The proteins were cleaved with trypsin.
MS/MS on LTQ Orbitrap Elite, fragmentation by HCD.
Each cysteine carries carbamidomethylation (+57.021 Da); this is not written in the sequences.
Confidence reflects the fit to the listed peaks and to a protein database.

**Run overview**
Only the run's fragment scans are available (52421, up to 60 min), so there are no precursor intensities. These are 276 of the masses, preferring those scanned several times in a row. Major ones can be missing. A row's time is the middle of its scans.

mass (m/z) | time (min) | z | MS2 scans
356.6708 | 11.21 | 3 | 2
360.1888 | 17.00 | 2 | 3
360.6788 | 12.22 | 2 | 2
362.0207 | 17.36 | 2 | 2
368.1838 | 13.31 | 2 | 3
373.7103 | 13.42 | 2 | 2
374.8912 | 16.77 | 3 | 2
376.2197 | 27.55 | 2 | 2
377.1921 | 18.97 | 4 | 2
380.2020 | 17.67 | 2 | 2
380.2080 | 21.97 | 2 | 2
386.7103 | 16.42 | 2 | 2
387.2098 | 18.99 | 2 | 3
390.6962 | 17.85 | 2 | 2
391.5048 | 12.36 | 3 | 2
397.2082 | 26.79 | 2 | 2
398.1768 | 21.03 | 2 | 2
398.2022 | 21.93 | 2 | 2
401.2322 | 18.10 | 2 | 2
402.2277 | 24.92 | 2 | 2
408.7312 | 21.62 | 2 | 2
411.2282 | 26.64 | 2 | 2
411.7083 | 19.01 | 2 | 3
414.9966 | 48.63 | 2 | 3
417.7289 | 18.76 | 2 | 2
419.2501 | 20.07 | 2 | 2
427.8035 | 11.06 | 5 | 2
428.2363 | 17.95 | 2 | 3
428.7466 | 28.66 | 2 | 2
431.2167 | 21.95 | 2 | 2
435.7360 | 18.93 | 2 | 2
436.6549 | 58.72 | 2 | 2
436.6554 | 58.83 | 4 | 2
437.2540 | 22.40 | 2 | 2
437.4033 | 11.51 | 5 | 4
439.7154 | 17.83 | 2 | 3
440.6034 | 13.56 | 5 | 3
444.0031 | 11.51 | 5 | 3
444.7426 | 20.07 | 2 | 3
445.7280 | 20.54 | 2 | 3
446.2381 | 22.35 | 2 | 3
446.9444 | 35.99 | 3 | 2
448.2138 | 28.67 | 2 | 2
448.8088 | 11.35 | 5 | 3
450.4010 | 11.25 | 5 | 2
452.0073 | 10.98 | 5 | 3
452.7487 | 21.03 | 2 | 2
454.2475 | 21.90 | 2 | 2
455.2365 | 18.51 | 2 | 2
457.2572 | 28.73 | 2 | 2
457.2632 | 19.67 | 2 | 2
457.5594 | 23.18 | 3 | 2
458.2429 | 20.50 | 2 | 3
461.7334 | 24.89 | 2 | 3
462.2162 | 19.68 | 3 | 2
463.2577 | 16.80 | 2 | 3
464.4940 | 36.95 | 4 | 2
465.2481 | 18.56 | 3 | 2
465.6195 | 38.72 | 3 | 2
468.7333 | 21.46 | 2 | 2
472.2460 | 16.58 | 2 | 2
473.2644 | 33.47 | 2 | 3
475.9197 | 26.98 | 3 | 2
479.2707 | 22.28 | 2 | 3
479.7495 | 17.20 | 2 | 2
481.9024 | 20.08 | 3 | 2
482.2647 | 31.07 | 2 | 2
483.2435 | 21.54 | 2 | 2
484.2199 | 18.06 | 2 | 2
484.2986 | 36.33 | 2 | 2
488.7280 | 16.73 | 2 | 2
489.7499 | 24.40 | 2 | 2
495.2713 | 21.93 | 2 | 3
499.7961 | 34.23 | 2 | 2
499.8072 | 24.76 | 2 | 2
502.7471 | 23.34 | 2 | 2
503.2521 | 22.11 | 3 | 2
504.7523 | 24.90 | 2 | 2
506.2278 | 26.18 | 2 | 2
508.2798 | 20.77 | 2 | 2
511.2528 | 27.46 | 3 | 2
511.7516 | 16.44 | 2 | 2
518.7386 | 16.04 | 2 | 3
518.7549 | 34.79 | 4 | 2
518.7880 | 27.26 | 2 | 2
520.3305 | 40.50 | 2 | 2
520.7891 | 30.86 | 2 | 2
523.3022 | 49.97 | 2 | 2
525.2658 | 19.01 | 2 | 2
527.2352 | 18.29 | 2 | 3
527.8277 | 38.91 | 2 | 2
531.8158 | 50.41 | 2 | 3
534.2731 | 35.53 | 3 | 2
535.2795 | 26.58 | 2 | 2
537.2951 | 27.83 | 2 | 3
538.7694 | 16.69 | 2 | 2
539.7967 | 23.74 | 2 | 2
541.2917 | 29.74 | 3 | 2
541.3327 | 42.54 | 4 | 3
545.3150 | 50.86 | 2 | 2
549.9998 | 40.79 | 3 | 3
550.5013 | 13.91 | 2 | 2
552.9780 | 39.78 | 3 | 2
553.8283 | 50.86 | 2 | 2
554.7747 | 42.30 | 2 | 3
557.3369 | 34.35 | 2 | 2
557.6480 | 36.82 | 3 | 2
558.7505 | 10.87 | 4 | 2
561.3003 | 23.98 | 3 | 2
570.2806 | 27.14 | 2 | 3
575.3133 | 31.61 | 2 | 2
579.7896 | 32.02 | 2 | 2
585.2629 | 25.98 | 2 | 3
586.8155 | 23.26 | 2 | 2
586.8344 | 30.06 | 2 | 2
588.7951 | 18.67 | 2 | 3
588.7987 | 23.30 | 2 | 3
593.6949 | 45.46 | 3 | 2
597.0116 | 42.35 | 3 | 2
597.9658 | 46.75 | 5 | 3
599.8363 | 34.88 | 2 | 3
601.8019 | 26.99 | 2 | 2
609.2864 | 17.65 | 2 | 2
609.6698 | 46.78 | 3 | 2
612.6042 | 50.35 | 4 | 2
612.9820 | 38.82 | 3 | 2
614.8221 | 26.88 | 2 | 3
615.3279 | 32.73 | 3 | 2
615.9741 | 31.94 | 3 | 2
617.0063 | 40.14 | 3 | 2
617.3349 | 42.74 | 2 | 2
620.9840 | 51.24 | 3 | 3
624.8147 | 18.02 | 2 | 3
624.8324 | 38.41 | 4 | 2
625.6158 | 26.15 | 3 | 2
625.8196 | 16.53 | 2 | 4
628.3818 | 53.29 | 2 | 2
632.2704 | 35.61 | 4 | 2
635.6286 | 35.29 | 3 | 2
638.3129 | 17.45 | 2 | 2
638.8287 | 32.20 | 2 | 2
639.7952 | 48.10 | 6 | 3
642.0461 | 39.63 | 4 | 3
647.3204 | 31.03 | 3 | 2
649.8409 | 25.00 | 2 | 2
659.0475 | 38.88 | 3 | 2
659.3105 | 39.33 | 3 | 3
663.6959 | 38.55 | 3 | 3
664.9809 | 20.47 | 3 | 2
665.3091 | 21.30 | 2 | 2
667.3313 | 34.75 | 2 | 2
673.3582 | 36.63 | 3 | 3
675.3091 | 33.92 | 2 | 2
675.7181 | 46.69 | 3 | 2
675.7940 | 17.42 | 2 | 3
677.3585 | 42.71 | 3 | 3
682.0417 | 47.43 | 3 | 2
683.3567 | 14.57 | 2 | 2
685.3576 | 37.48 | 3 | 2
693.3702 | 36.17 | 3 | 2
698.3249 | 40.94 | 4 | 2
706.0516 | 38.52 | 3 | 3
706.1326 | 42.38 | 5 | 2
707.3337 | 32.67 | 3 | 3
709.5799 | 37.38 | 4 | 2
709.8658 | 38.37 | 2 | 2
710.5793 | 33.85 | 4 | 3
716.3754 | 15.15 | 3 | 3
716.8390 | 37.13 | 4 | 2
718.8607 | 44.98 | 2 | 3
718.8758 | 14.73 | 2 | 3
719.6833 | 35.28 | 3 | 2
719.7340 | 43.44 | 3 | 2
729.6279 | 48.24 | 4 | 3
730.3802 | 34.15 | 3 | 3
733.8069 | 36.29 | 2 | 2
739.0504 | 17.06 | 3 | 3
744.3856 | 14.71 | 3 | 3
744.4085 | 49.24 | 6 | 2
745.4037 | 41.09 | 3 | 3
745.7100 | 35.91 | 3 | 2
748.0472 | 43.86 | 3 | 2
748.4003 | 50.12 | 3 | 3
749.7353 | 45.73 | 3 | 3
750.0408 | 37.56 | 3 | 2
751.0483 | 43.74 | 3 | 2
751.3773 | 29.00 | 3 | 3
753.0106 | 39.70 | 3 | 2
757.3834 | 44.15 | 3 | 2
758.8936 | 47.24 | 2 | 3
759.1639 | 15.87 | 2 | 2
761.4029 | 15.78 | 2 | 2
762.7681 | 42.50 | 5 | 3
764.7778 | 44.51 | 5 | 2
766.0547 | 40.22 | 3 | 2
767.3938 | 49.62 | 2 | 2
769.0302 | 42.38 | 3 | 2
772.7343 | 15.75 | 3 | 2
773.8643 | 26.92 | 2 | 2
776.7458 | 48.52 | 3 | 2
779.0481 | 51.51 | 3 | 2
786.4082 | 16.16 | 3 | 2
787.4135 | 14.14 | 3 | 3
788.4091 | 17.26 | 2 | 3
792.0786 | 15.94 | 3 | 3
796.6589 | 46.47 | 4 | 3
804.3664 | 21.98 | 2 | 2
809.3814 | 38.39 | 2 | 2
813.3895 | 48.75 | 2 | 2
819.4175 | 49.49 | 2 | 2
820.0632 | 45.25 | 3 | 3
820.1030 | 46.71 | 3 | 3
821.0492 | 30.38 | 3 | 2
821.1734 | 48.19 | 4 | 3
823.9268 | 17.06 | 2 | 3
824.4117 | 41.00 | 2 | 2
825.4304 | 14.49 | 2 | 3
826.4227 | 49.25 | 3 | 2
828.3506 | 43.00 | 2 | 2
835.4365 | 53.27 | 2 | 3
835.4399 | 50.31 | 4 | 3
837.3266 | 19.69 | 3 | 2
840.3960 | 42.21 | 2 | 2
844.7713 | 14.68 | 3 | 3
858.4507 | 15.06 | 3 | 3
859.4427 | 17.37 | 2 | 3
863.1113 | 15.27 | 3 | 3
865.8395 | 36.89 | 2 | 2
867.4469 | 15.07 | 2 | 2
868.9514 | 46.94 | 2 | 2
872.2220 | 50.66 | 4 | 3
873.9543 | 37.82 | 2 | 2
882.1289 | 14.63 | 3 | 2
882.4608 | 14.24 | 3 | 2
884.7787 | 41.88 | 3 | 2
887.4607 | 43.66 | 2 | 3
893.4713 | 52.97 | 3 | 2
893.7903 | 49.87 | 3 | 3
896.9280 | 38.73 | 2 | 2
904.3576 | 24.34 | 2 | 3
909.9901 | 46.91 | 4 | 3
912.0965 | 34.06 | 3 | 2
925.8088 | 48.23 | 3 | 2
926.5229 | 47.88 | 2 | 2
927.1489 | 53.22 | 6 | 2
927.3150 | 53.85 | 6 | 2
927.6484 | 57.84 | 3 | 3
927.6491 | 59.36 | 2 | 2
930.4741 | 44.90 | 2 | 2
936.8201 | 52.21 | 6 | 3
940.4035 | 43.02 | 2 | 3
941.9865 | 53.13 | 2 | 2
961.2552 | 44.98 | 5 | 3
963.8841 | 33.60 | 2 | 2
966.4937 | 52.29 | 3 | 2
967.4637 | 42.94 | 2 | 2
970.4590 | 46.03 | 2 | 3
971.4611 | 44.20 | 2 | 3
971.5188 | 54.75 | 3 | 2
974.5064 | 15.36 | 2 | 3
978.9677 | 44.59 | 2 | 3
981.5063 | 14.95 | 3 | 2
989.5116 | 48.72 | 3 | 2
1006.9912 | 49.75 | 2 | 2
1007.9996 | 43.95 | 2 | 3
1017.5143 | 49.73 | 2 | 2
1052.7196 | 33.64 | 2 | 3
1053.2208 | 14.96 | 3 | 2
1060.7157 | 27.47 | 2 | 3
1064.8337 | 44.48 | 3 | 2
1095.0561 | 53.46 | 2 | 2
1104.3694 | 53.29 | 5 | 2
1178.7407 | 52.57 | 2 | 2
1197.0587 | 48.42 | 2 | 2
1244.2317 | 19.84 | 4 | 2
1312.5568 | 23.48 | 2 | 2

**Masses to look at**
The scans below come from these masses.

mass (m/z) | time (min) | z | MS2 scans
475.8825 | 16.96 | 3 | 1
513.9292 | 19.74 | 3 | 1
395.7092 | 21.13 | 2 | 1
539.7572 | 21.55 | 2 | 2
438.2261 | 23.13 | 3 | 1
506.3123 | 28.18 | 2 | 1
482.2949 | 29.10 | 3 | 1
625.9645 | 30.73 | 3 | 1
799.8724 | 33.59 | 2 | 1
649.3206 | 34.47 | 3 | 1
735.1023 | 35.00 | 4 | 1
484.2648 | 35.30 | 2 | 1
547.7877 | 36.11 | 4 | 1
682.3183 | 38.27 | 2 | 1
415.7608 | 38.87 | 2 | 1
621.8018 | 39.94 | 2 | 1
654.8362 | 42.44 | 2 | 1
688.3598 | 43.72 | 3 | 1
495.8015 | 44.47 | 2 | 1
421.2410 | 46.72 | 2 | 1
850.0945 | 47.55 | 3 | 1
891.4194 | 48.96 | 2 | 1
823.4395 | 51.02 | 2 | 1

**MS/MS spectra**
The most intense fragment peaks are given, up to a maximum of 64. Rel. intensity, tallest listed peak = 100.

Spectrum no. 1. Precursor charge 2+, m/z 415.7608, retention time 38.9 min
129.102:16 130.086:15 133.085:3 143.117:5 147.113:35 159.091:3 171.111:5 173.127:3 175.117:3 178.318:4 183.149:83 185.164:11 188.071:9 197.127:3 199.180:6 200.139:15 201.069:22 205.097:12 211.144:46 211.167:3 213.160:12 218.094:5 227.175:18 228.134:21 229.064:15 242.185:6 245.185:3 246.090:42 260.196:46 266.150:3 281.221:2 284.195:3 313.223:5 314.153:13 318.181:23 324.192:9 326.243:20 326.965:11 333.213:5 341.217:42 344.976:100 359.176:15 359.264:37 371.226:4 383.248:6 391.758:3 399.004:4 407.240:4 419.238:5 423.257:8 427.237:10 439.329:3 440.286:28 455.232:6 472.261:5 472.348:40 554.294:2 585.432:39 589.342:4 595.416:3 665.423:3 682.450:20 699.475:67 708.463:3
Peptide call: MNILVIK (99%)
Peak labels: y1 147.11 | y2 260.20 | y3 359.26 | y4 472.35 | y5 585.43 | y6 699.48 | b2 246.09 | b3 359.18 | b4 472.26 | y1-H2O 129.10 | y1-NH3 130.09 | y2-H2O 242.19 | y6-NH3 682.45 | b2-NH3 229.06 | b4-NH3 455.23 | a2 218.09 | internal-ILV 326.24 | internal-NIL 341.22 | internal-ILVI 439.33 | internal-NILV 440.29

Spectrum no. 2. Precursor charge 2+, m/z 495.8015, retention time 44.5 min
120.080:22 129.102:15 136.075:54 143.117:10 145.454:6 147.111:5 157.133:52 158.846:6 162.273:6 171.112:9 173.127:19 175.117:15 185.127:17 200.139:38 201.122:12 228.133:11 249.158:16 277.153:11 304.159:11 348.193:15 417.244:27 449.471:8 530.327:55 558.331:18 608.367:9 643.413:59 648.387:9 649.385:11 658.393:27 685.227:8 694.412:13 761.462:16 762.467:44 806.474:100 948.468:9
Peptide call: ALYLLLER (99%)
Peak labels: y1 175.12 | y2 304.16 | y3 417.24 | y4 530.33 | y5 643.41 | y6 806.47 | b2 185.13 | b3 348.19 | a2 157.13 | internal-LY-CO 249.16 | internal-LY 277.15 | Y immonium 136.08

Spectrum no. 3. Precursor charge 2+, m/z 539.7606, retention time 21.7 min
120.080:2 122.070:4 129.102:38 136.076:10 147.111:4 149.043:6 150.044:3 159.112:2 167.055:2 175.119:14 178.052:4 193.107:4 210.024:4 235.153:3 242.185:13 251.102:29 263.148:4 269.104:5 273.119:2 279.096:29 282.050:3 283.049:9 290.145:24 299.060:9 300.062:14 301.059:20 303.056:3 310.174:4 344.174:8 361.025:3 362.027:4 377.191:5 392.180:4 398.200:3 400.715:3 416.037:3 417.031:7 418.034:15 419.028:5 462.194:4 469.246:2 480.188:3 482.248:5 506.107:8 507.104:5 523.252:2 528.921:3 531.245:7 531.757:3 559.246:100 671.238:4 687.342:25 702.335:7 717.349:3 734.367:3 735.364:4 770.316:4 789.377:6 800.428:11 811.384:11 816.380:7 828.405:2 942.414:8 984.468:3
Peptide call: DYLKPGDDR (99%)
Peak labels: y1 175.12 | y2 290.15 | y4 462.19 | y5 559.25 | y6 687.34 | y6 2+ 344.17 | y7 800.43 | y7 2+ 400.72 | y8 2+ 482.25 | b2 279.10 | b3 392.18 | b7 789.38 | y2-NH3 273.12 | a2 251.10 | precursor-NH3 2+ 531.25 | internal-LK 242.19 | internal-KPGD 398.20 | Y immonium 136.08

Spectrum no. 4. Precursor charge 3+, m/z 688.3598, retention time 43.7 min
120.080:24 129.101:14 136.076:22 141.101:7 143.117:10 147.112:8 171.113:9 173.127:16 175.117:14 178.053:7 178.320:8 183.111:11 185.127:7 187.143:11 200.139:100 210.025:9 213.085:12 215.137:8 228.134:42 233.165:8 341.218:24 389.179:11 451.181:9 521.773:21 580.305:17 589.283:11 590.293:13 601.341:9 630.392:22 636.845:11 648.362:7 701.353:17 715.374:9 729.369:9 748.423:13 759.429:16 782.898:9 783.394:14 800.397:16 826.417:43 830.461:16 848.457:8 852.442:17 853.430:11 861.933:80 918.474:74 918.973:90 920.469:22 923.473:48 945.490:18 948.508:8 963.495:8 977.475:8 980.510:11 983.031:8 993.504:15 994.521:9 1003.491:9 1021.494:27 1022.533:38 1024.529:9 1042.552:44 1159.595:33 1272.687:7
Peptide call: NLLASYEIHVAHYYLTR (99%)
Peak labels: y1 175.12 | y5 715.37 | y6 852.44 | y7 923.47 | y8 1022.53 | y9 1159.60 | y9 2+ 580.31 | y10 1272.69 | y10 2+ 636.85 | y12 2+ 782.90 | y13 2+ 826.42 | y14 2+ 861.93 | y15 2+ 918.47 | b2 228.13 | b3 341.22 | y14-NH3 2+ 853.43 | a2 200.14 | internal-VA-CO 143.12 | internal-VA 171.11 | internal-LA 185.13 | internal-LT-CO 187.14 | internal-LT 215.14 | internal-ASYE 451.18 | Y immonium 136.08 | y12 2+ isotope 783.39 | y15 2+ isotope 918.97

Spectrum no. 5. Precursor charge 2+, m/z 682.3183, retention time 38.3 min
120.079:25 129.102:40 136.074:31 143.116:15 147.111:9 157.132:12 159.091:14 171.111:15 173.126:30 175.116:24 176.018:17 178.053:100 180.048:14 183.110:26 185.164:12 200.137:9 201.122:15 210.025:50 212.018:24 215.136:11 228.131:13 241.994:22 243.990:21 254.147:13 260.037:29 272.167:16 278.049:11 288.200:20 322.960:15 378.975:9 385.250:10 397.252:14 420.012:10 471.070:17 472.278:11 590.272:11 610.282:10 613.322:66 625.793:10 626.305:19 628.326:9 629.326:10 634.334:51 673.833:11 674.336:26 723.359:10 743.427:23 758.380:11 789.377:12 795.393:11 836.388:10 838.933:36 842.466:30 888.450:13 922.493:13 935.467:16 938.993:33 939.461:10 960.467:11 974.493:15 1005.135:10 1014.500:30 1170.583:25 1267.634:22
Peptide call: not identified

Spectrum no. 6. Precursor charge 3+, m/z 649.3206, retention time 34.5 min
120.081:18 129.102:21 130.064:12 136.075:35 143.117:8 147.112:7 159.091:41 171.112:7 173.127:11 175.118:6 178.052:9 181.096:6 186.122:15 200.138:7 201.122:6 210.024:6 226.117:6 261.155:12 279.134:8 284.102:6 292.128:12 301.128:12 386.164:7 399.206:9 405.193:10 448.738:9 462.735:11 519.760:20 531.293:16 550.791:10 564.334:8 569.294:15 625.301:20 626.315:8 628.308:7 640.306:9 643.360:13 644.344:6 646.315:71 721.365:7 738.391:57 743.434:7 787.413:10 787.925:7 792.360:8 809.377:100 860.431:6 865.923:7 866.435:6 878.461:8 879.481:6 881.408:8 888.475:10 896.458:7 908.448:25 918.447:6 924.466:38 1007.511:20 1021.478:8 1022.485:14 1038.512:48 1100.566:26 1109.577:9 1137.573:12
Peptide call: NQRPELWNVYN[Deamidated]GNVNK (98%)
Peak labels: y1 147.11 | y2 261.16 | y5 531.29 | y6 646.32 | y7 809.38 | y7 2+ 405.19 | y8 908.45 | y9 1022.49 | b3 399.21 | b5 625.30 | b6 738.39 | b7 924.47 | b7 2+ 462.74 | b8 1038.51 | b8 2+ 519.76 | b9 1137.57 | b9 2+ 569.29 | y1-H2O 129.10 | y7-NH3 792.36 | b6-NH3 721.37 | b8-NH3 1021.48 | a9 1109.58 | internal-WN 301.13 | internal-N[Deamidated]GNV 386.16 | internal-PELWN 640.31 | Y immonium 136.08 | W immonium 159.09

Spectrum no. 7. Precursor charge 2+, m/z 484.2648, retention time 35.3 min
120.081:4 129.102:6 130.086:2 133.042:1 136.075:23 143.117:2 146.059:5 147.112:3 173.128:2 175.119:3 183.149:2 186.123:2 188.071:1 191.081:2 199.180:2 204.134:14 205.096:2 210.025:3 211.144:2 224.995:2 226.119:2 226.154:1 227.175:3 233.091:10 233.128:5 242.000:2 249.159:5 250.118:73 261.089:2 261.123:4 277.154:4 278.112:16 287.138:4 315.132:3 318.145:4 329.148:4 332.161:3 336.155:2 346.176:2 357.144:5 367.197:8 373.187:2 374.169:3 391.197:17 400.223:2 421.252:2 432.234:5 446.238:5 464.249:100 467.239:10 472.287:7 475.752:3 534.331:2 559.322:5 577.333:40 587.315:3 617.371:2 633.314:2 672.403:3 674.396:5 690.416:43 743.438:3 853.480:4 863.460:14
Peptide call: NYLLPYGK (99%)
Peak labels: y1 147.11 | y2 204.13 | y3 367.20 | y4 464.25 | y5 577.33 | y6 690.42 | y7 853.48 | b2 278.11 | b3 391.20 | y1-H2O 129.10 | y1-NH3 130.09 | y2-H2O 186.12 | y4-H2O 446.24 | b2-NH3 261.09 | b3-H2O 373.19 | b3-NH3 374.17 | a2 250.12 | precursor-NH3 2+ 475.75 | internal-LP-CO 183.15 | internal-LL-CO 199.18 | internal-LP 211.14 | internal-LL 227.18 | internal-PY-CO 233.13 | internal-YL-CO 249.16 | internal-PY 261.12 | internal-YL 277.15 | internal-PYG 318.15 | Y immonium 136.08

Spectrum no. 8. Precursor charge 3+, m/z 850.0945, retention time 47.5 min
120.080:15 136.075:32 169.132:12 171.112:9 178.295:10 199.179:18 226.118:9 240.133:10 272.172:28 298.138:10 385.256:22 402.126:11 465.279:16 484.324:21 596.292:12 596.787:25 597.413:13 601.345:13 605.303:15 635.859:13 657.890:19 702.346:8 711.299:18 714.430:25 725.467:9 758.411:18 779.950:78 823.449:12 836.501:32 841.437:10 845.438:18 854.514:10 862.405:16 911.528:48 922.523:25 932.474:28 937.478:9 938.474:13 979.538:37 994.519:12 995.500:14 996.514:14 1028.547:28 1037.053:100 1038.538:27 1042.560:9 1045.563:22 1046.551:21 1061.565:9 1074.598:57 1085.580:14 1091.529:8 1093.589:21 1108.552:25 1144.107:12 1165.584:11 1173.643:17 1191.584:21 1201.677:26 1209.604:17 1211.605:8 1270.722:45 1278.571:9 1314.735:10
Peptide call: VASFPAESPNDYPVYGEQIVLPR (99%)
Peak labels: y2 272.17 | y3 385.26 | y4 484.32 | y5 597.41 | y6 725.47 | y7 854.51 | y8 911.53 | y9 1074.60 | y10 1173.64 | y11 1270.72 | y11 2+ 635.86 | b2 171.11 | b7 702.35 | b12 1278.57 | y7-H2O 836.50 | b3-H2O 240.13 | internal-PAE 298.14 | F immonium 120.08 | Y immonium 136.08

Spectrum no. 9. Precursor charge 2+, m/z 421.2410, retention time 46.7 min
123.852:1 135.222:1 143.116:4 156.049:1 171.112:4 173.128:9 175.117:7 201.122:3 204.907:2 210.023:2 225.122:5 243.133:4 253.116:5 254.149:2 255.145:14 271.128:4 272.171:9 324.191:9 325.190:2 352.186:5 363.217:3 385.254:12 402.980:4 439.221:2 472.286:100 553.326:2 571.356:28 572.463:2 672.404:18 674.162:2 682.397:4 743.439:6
Peptide call: [Acetyl]-LDVVTPR (95%)
Peak labels: y1 175.12 | y2 272.17 | y4 472.29 | y5 571.36 | b2 271.13 | y2-NH3 255.15 | b2-H2O 253.12 | b3-H2O 352.19 | a2 243.13 | internal-VT-CO 173.13 | internal-VT 201.12

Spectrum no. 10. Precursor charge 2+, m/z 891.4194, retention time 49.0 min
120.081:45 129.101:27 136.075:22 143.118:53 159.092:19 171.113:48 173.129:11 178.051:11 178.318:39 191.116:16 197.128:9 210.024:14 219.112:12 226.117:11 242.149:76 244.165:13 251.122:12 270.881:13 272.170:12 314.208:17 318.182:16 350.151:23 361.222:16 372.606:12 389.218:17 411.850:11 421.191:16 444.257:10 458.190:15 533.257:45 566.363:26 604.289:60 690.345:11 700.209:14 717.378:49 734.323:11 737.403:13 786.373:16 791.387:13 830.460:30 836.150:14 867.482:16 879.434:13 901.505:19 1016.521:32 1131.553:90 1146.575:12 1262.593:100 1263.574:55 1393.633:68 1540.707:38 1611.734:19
Peptide call: AVAFMMDDALLAGEEAK (99%)
Peak labels: y5 533.26 | y6 604.29 | y7 717.38 | y8 830.46 | y9 901.51 | y10 1016.52 | y11 1131.55 | y12 1262.59 | y13 1393.63 | y14 1540.71 | y15 1611.73 | b2 171.11 | b3 242.15 | b4 389.22 | y1-H2O 129.10 | a2 143.12 | a4 361.22 | internal-AF-CO 191.12 | internal-AF 219.11 | internal-VAF 318.18 | internal-AFM 350.15 | F immonium 120.08

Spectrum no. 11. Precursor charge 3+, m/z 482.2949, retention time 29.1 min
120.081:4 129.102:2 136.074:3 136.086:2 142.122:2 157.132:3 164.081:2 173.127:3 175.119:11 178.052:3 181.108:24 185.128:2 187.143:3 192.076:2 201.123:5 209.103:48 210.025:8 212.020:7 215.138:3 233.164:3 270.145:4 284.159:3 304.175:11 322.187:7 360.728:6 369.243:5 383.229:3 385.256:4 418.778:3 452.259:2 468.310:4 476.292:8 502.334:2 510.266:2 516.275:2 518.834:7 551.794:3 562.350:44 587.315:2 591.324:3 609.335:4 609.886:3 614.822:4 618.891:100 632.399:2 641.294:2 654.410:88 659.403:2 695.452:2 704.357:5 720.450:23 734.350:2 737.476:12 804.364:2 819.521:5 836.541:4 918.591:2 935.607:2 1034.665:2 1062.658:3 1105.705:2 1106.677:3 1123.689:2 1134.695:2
Peptide call: HAISTVVPVRPIR (99%)
Peak labels: y1 175.12 | y3 385.26 | y6 737.48 | y6 2+ 369.24 | y7 836.54 | y7 2+ 418.78 | y8 935.61 | y8 2+ 468.31 | y9 2+ 518.83 | y10 1123.69 | y10 2+ 562.35 | y11 2+ 618.89 | y12 2+ 654.41 | b2 209.10 | b3 322.19 | b5 510.27 | b6 609.34 | y6-NH3 720.45 | y6-NH3 2+ 360.73 | y7-NH3 819.52 | y8-NH3 918.59 | y11-H2O 2+ 609.89 | b3-H2O 304.18 | b6-H2O 591.32 | a2 181.11 | precursor-H2O 3+ 476.29 | internal-AI-CO 157.13 | internal-IS-CO 173.13 | internal-AI 185.13 | internal-IS 201.12

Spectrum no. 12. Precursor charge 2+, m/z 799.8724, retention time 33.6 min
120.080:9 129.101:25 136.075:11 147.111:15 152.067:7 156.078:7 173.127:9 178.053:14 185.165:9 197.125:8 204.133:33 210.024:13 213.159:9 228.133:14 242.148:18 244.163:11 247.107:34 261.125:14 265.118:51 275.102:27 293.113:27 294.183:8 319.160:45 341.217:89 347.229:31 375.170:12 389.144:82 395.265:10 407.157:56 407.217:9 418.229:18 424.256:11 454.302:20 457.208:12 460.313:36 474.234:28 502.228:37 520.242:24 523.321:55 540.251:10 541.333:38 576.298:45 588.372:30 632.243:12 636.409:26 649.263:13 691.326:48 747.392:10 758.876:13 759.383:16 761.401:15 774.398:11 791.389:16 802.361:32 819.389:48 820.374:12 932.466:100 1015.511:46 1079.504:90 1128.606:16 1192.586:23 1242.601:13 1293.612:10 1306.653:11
Peptide call: EYNIM[Oxidation]LQDGTVDGK (99%)
Peak labels: y1 147.11 | y2 204.13 | y3 319.16 | y4 418.23 | y6 576.30 | y7 691.33 | y8 819.39 | y9 932.47 | y10 1079.50 | y10 2+ 540.25 | y11 1192.59 | b2 293.11 | b3 407.16 | b4 520.24 | y1-H2O 129.10 | y8-NH3 802.36 | y10-CH4SO 1015.51 | b2-H2O 275.10 | b3-H2O 389.14 | b4-H2O 502.23 | b5-H2O 649.26 | a2 265.12 | internal-NI 228.13 | internal-LQ 242.15 | internal-IM[Oxidation] 261.13 | internal-NIM[Oxidation] 375.17 | Y immonium 136.08

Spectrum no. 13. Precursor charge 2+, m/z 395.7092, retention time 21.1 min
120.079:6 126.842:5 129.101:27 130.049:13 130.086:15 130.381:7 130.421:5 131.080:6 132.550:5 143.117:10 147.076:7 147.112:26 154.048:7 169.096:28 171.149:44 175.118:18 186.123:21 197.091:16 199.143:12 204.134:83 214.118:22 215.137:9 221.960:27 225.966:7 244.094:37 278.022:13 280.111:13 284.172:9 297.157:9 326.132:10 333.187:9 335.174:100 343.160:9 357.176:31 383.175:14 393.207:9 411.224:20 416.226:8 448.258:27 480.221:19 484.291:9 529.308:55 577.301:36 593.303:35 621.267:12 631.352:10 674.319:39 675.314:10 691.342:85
Peptide call: VNEIMGK (99%)
Peak labels: y1 147.11 | y2 204.13 | y3 335.17 | y4 448.26 | y5 577.30 | y6 691.34 | b2 214.12 | b3 343.16 | y1-H2O 129.10 | y1-NH3 130.09 | y6-NH3 674.32 | b2-NH3 197.09 | b3-NH3 326.13 | a2 186.12 | internal-NE 244.09 | internal-NEI 357.18

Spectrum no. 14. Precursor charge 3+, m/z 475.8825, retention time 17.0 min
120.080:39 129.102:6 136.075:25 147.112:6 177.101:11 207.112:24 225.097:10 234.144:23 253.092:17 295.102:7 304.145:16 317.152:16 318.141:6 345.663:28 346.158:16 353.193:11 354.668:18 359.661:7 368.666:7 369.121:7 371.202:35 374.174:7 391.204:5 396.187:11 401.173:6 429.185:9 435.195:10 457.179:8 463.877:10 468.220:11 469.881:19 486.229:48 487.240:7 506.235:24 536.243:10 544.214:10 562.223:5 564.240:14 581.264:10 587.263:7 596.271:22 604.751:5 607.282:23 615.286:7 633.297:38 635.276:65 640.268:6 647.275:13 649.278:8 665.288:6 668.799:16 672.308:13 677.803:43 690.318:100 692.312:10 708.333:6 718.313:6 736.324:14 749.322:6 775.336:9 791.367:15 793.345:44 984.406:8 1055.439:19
Peptide call: AYRDETGFDHSK (99%)
Peak labels: y1 147.11 | y2 234.14 | y3 371.20 | y4 486.23 | y5 633.30 | y5 2+ 317.15 | y6 690.32 | y6 2+ 345.66 | y7 791.37 | y7 2+ 396.19 | y10 2+ 596.27 | y11 2+ 677.80 | b3 391.20 | b4 506.24 | b5 635.28 | b5 2+ 318.14 | b6 736.32 | b6 2+ 368.67 | b7 793.35 | b9 1055.44 | b11 2+ 640.27 | y1-H2O 129.10 | y3-H2O 353.19 | y3-H2O 2+ 177.10 | y4-H2O 468.22 | y5-H2O 615.29 | y6-H2O 672.31 | y10-H2O 2+ 587.26 | y11-H2O 2+ 668.80 | b6-H2O 718.31 | b6-H2O 2+ 359.66 | b7-H2O 775.34 | a2 207.11 | a5 607.28 | a6 708.33 | precursor-H2O 3+ 469.88 | internal-HS 225.10 | internal-DH 253.09 | internal-YRD 435.20 | internal-GFDH 457.18 | internal-YRDE 564.24 | F immonium 120.08 | Y immonium 136.08

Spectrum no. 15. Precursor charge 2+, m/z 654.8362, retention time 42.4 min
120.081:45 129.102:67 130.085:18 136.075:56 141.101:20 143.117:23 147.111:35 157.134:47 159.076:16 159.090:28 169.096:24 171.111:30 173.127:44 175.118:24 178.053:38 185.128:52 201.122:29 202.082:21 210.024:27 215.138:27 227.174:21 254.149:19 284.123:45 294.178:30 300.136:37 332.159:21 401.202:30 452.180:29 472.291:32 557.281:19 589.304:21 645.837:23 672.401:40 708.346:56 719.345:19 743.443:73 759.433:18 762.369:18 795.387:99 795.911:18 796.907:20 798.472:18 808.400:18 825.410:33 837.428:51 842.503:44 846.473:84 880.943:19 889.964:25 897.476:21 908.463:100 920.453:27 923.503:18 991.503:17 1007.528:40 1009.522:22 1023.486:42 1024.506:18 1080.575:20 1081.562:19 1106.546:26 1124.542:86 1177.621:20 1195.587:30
Peptide call: MPAYPFLVENK (99%)
Peak labels: y1 147.11 | y7 846.47 | y8 1009.52 | y9 1080.58 | y10 1177.62 | b3 300.14 | y1-H2O 129.10 | y1-NH3 130.09 | precursor-H2O 2+ 645.84 | F immonium 120.08 | Y immonium 136.08

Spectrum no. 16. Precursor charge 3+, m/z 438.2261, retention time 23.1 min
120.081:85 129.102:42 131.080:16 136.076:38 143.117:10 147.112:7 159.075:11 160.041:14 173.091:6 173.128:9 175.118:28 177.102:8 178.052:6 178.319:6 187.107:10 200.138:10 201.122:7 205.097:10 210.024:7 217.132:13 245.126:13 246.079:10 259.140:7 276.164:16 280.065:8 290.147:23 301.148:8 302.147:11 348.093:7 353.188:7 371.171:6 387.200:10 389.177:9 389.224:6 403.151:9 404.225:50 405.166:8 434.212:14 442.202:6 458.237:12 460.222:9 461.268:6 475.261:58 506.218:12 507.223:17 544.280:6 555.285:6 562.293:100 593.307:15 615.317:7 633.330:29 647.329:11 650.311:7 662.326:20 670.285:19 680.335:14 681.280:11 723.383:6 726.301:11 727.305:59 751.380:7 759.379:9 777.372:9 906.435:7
Peptide call: KYPFGSASAQTR (99%)
Peak labels: y1 175.12 | y2 276.16 | y3 404.23 | y4 475.26 | y5 562.29 | y6 633.33 | b5 593.31 | b6 680.34 | b7 751.38 | y2-NH3 259.14 | y3-NH3 387.20 | y4-NH3 458.24 | y5-H2O 544.28 | y6-H2O 615.32 | y8-H2O 759.38 | y9-H2O 906.44 | b6-H2O 662.33 | a7 723.38 | internal-SA-CO 131.08 | internal-SA 159.08 | internal-FG-CO 177.10 | internal-FG 205.10 | internal-PF-CO 217.13 | internal-PF 245.13 | internal-AQT 301.15 | internal-PFG 302.15 | F immonium 120.08 | Y immonium 136.08

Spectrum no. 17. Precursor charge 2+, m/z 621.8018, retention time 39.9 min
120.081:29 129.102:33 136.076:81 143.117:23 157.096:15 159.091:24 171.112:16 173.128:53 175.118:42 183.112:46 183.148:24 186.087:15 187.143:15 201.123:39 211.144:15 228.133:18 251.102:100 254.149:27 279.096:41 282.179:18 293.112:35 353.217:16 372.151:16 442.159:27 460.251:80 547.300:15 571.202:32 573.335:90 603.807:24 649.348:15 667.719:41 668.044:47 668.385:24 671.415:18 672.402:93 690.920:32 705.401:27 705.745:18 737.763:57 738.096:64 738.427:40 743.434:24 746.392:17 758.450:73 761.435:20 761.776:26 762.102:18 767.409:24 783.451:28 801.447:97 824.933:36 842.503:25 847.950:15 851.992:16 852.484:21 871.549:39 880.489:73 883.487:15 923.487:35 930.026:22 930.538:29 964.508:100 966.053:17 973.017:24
Peptide call: DYYEVLGVER (99%)
Peak labels: y1 175.12 | y4 460.25 | y5 573.34 | y6 672.40 | y7 801.45 | y8 964.51 | b2 279.10 | b3 442.16 | b4 571.20 | a2 251.10 | Y immonium 136.08

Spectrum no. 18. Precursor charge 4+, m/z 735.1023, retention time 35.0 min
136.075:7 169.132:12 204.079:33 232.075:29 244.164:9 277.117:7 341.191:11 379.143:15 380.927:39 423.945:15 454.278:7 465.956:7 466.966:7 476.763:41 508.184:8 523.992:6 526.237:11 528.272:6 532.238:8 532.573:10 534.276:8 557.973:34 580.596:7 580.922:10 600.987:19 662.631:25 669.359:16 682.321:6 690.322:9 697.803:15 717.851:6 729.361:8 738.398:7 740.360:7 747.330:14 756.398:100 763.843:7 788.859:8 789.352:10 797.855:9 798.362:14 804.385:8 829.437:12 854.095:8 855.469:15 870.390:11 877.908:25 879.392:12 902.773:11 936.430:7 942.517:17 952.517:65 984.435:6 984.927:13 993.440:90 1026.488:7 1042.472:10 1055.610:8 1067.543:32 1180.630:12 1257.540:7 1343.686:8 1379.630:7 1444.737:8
Peptide call: CAFEVAAHDQGAHVTYIDPVSSQIGHK (99%)
Peak labels: y3 341.19 | y4 454.28 | y6 669.36 | y7 756.40 | y8 855.47 | y9 952.52 | y9 2+ 476.76 | y10 1067.54 | y10 2+ 534.28 | y11 1180.63 | y12 1343.69 | y13 1444.74 | y25 3+ 902.77 | b2 232.08 | b3 379.14 | b4 508.18 | b12 1257.54 | b13 2+ 697.80 | b14 2+ 747.33 | b15 2+ 797.86 | b15 3+ 532.24 | b16 2+ 879.39 | b18 2+ 993.44 | b18 3+ 662.63 | b18-H2O 2+ 984.44 | b18-NH3 2+ 984.93 | a2 204.08 | internal-FE 277.12 | Y immonium 136.08 | b15 3+ isotope 532.57 | b15 2+ isotope 798.36

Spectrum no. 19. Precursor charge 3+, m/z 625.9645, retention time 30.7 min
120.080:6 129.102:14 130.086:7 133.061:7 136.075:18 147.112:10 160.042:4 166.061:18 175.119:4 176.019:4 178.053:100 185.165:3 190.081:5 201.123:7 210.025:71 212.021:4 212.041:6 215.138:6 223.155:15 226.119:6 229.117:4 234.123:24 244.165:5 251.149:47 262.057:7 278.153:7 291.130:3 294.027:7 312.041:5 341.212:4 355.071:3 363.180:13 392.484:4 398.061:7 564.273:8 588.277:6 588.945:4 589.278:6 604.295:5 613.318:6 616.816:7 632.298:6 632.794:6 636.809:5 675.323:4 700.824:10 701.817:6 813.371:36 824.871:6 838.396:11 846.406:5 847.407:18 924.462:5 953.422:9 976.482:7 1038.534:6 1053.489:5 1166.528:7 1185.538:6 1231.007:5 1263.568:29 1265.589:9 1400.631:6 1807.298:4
Peptide call: LHPQHPNVDYAYYMK (99%)
Peak labels: y1 147.11 | y2 278.15 | y5 675.32 | y6 838.40 | y7 953.42 | y9 1166.53 | y10 1263.57 | y10 2+ 632.30 | y11 1400.63 | y11 2+ 700.82 | y13 2+ 813.37 | b2 251.15 | b5 613.32 | b11 2+ 636.81 | y1-H2O 129.10 | y1-NH3 130.09 | a2 223.16 | internal-HPQ 363.18 | Y immonium 136.08 | y10 2+ isotope 632.79

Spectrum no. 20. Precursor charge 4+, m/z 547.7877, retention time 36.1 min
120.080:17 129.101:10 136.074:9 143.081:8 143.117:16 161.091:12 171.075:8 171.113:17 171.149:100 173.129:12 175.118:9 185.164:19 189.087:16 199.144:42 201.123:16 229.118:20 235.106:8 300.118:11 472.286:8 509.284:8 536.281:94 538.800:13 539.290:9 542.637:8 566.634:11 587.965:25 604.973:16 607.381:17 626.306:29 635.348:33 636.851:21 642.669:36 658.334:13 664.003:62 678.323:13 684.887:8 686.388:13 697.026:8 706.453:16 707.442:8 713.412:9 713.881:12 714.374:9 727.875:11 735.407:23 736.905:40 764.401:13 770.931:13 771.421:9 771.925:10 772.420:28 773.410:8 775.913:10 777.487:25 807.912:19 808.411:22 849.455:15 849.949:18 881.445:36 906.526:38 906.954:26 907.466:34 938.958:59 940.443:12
Peptide call: VVIDFSGRPGLQM[Oxidation]HVPYTR (98%)
Peak labels: y1 175.12 | y4 536.28 | y5 635.35 | y13 2+ 764.40 | y14 2+ 807.91 | y15 2+ 881.45 | y15 3+ 587.97 | y16 2+ 938.96 | y16 3+ 626.31 | y17 3+ 664.00 | y18 3+ 697.03 | b2 199.14 | y14-CH4SO 2+ 775.91 | y16-CH4SO 2+ 906.95 | a2 171.15 | internal-GL-CO 143.12 | internal-GL 171.11 | internal-ID-CO 201.12 | internal-ID 229.12 | internal-FS 235.11 | F immonium 120.08 | Y immonium 136.07 | y14 2+ isotope 808.41

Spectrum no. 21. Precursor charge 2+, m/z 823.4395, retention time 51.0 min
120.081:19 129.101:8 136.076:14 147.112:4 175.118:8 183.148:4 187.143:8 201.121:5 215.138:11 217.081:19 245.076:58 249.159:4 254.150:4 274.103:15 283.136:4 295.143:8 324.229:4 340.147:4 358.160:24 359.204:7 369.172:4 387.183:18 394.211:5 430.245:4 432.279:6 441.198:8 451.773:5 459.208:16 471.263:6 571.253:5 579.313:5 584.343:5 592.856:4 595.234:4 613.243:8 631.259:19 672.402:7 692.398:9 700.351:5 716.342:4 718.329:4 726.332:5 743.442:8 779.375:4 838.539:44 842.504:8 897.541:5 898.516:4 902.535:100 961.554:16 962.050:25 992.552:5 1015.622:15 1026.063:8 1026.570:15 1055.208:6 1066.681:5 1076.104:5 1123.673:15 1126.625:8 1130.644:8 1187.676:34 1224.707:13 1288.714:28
Peptide call: DELTGDIPIIM[Oxidation]LTAK (99%)
Peak labels: y1 147.11 | y4 432.28 | y5 579.31 | y6 692.40 | y8 902.54 | y8 2+ 451.77 | y9 1015.62 | y10 1130.64 | y11 1187.68 | y12 1288.71 | b2 245.08 | b3 358.16 | b4 459.21 | b6 631.26 | y1-H2O 129.10 | y2-NH3 201.12 | y8-CH4SO 838.54 | y11-CH4SO 1123.67 | b3-H2O 340.15 | b4-H2O 441.20 | b6-H2O 613.24 | b7-H2O 726.33 | a2 217.08 | internal-LT-CO 187.14 | internal-LT 215.14 | internal-TGD 274.10 | internal-IPI 324.23 | internal-LTGD 387.18 | internal-PIIM[Oxidation] 471.26 | internal-PIIM[Oxidation]L 584.34

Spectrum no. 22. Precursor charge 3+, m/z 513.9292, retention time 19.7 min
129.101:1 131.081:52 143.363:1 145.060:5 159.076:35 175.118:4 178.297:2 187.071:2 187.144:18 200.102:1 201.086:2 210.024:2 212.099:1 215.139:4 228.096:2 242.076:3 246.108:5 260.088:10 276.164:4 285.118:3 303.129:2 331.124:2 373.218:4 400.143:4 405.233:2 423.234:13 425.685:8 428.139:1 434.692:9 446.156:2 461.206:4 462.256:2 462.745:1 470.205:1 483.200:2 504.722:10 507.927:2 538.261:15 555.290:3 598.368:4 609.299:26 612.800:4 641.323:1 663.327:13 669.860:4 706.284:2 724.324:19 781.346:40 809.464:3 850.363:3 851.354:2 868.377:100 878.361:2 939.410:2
Peptide call: TLTDADNPNPKPTR (90%)
Peak labels: y1 175.12 | y2 276.16 | y3 373.22 | y5 598.37 | y7 809.46 | y7 2+ 405.23 | y8 2+ 462.26 | y10 2+ 555.29 | y11 2+ 612.80 | y12 2+ 663.33 | b2 215.14 | a2 187.14 | precursor-H2O 3+ 507.93

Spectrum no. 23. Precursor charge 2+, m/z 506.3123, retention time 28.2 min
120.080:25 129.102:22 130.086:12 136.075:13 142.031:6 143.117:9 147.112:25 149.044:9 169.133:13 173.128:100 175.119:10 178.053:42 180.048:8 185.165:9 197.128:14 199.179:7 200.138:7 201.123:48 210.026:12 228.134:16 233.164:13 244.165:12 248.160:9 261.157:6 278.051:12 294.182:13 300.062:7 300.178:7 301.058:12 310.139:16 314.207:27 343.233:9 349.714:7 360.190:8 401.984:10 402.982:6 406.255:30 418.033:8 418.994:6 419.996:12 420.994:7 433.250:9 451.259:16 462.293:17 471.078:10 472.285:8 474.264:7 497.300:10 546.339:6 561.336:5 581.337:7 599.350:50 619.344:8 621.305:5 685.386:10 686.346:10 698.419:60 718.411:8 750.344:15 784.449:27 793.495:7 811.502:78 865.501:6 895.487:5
Peptide call: SLLVHTLTK (99%)
Peak labels: y1 147.11 | y2 248.16 | y4 462.29 | y5 599.35 | y5 2+ 300.18 | y6 698.42 | y6 2+ 349.71 | y7 811.50 | y7 2+ 406.26 | b2 201.12 | b3 314.21 | y1-H2O 129.10 | y1-NH3 130.09 | y3-H2O 343.23 | y5-H2O 581.34 | y7-H2O 793.50 | a2 173.13

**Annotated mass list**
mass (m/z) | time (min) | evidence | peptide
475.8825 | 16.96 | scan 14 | AYRDETGFDHSK
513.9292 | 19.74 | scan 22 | TLTDADNPNPKPTR
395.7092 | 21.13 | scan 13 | VNEIMGK
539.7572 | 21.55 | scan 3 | DYLKPGDDR
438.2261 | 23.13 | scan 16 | KYPFGSASAQTR
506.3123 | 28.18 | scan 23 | SLLVHTLTK
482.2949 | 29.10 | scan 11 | HAISTVVPVRPIR
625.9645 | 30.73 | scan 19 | LHPQHPNVDYAYYMK
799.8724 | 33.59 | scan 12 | EYNIM[Oxidation]LQDGTVDGK
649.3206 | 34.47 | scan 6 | NQRPELWNVYN[Deamidated]GNVNK
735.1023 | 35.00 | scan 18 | CAFEVAAHDQGAHVTYIDPVSSQIGHK
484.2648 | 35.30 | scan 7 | NYLLPYGK
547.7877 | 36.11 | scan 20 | VVIDFSGRPGLQM[Oxidation]HVPYTR
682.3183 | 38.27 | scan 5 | not assigned
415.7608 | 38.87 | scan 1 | MNILVIK
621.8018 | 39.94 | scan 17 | DYYEVLGVER
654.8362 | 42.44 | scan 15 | MPAYPFLVENK
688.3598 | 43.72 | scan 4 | NLLASYEIHVAHYYLTR
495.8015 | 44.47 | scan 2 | ALYLLLER
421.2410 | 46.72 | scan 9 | [Acetyl]-LDVVTPR
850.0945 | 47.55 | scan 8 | VASFPAESPNDYPVYGEQIVLPR
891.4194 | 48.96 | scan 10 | AVAFMMDDALLAGEEAK
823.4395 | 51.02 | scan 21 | DELTGDIPIIM[Oxidation]LTAK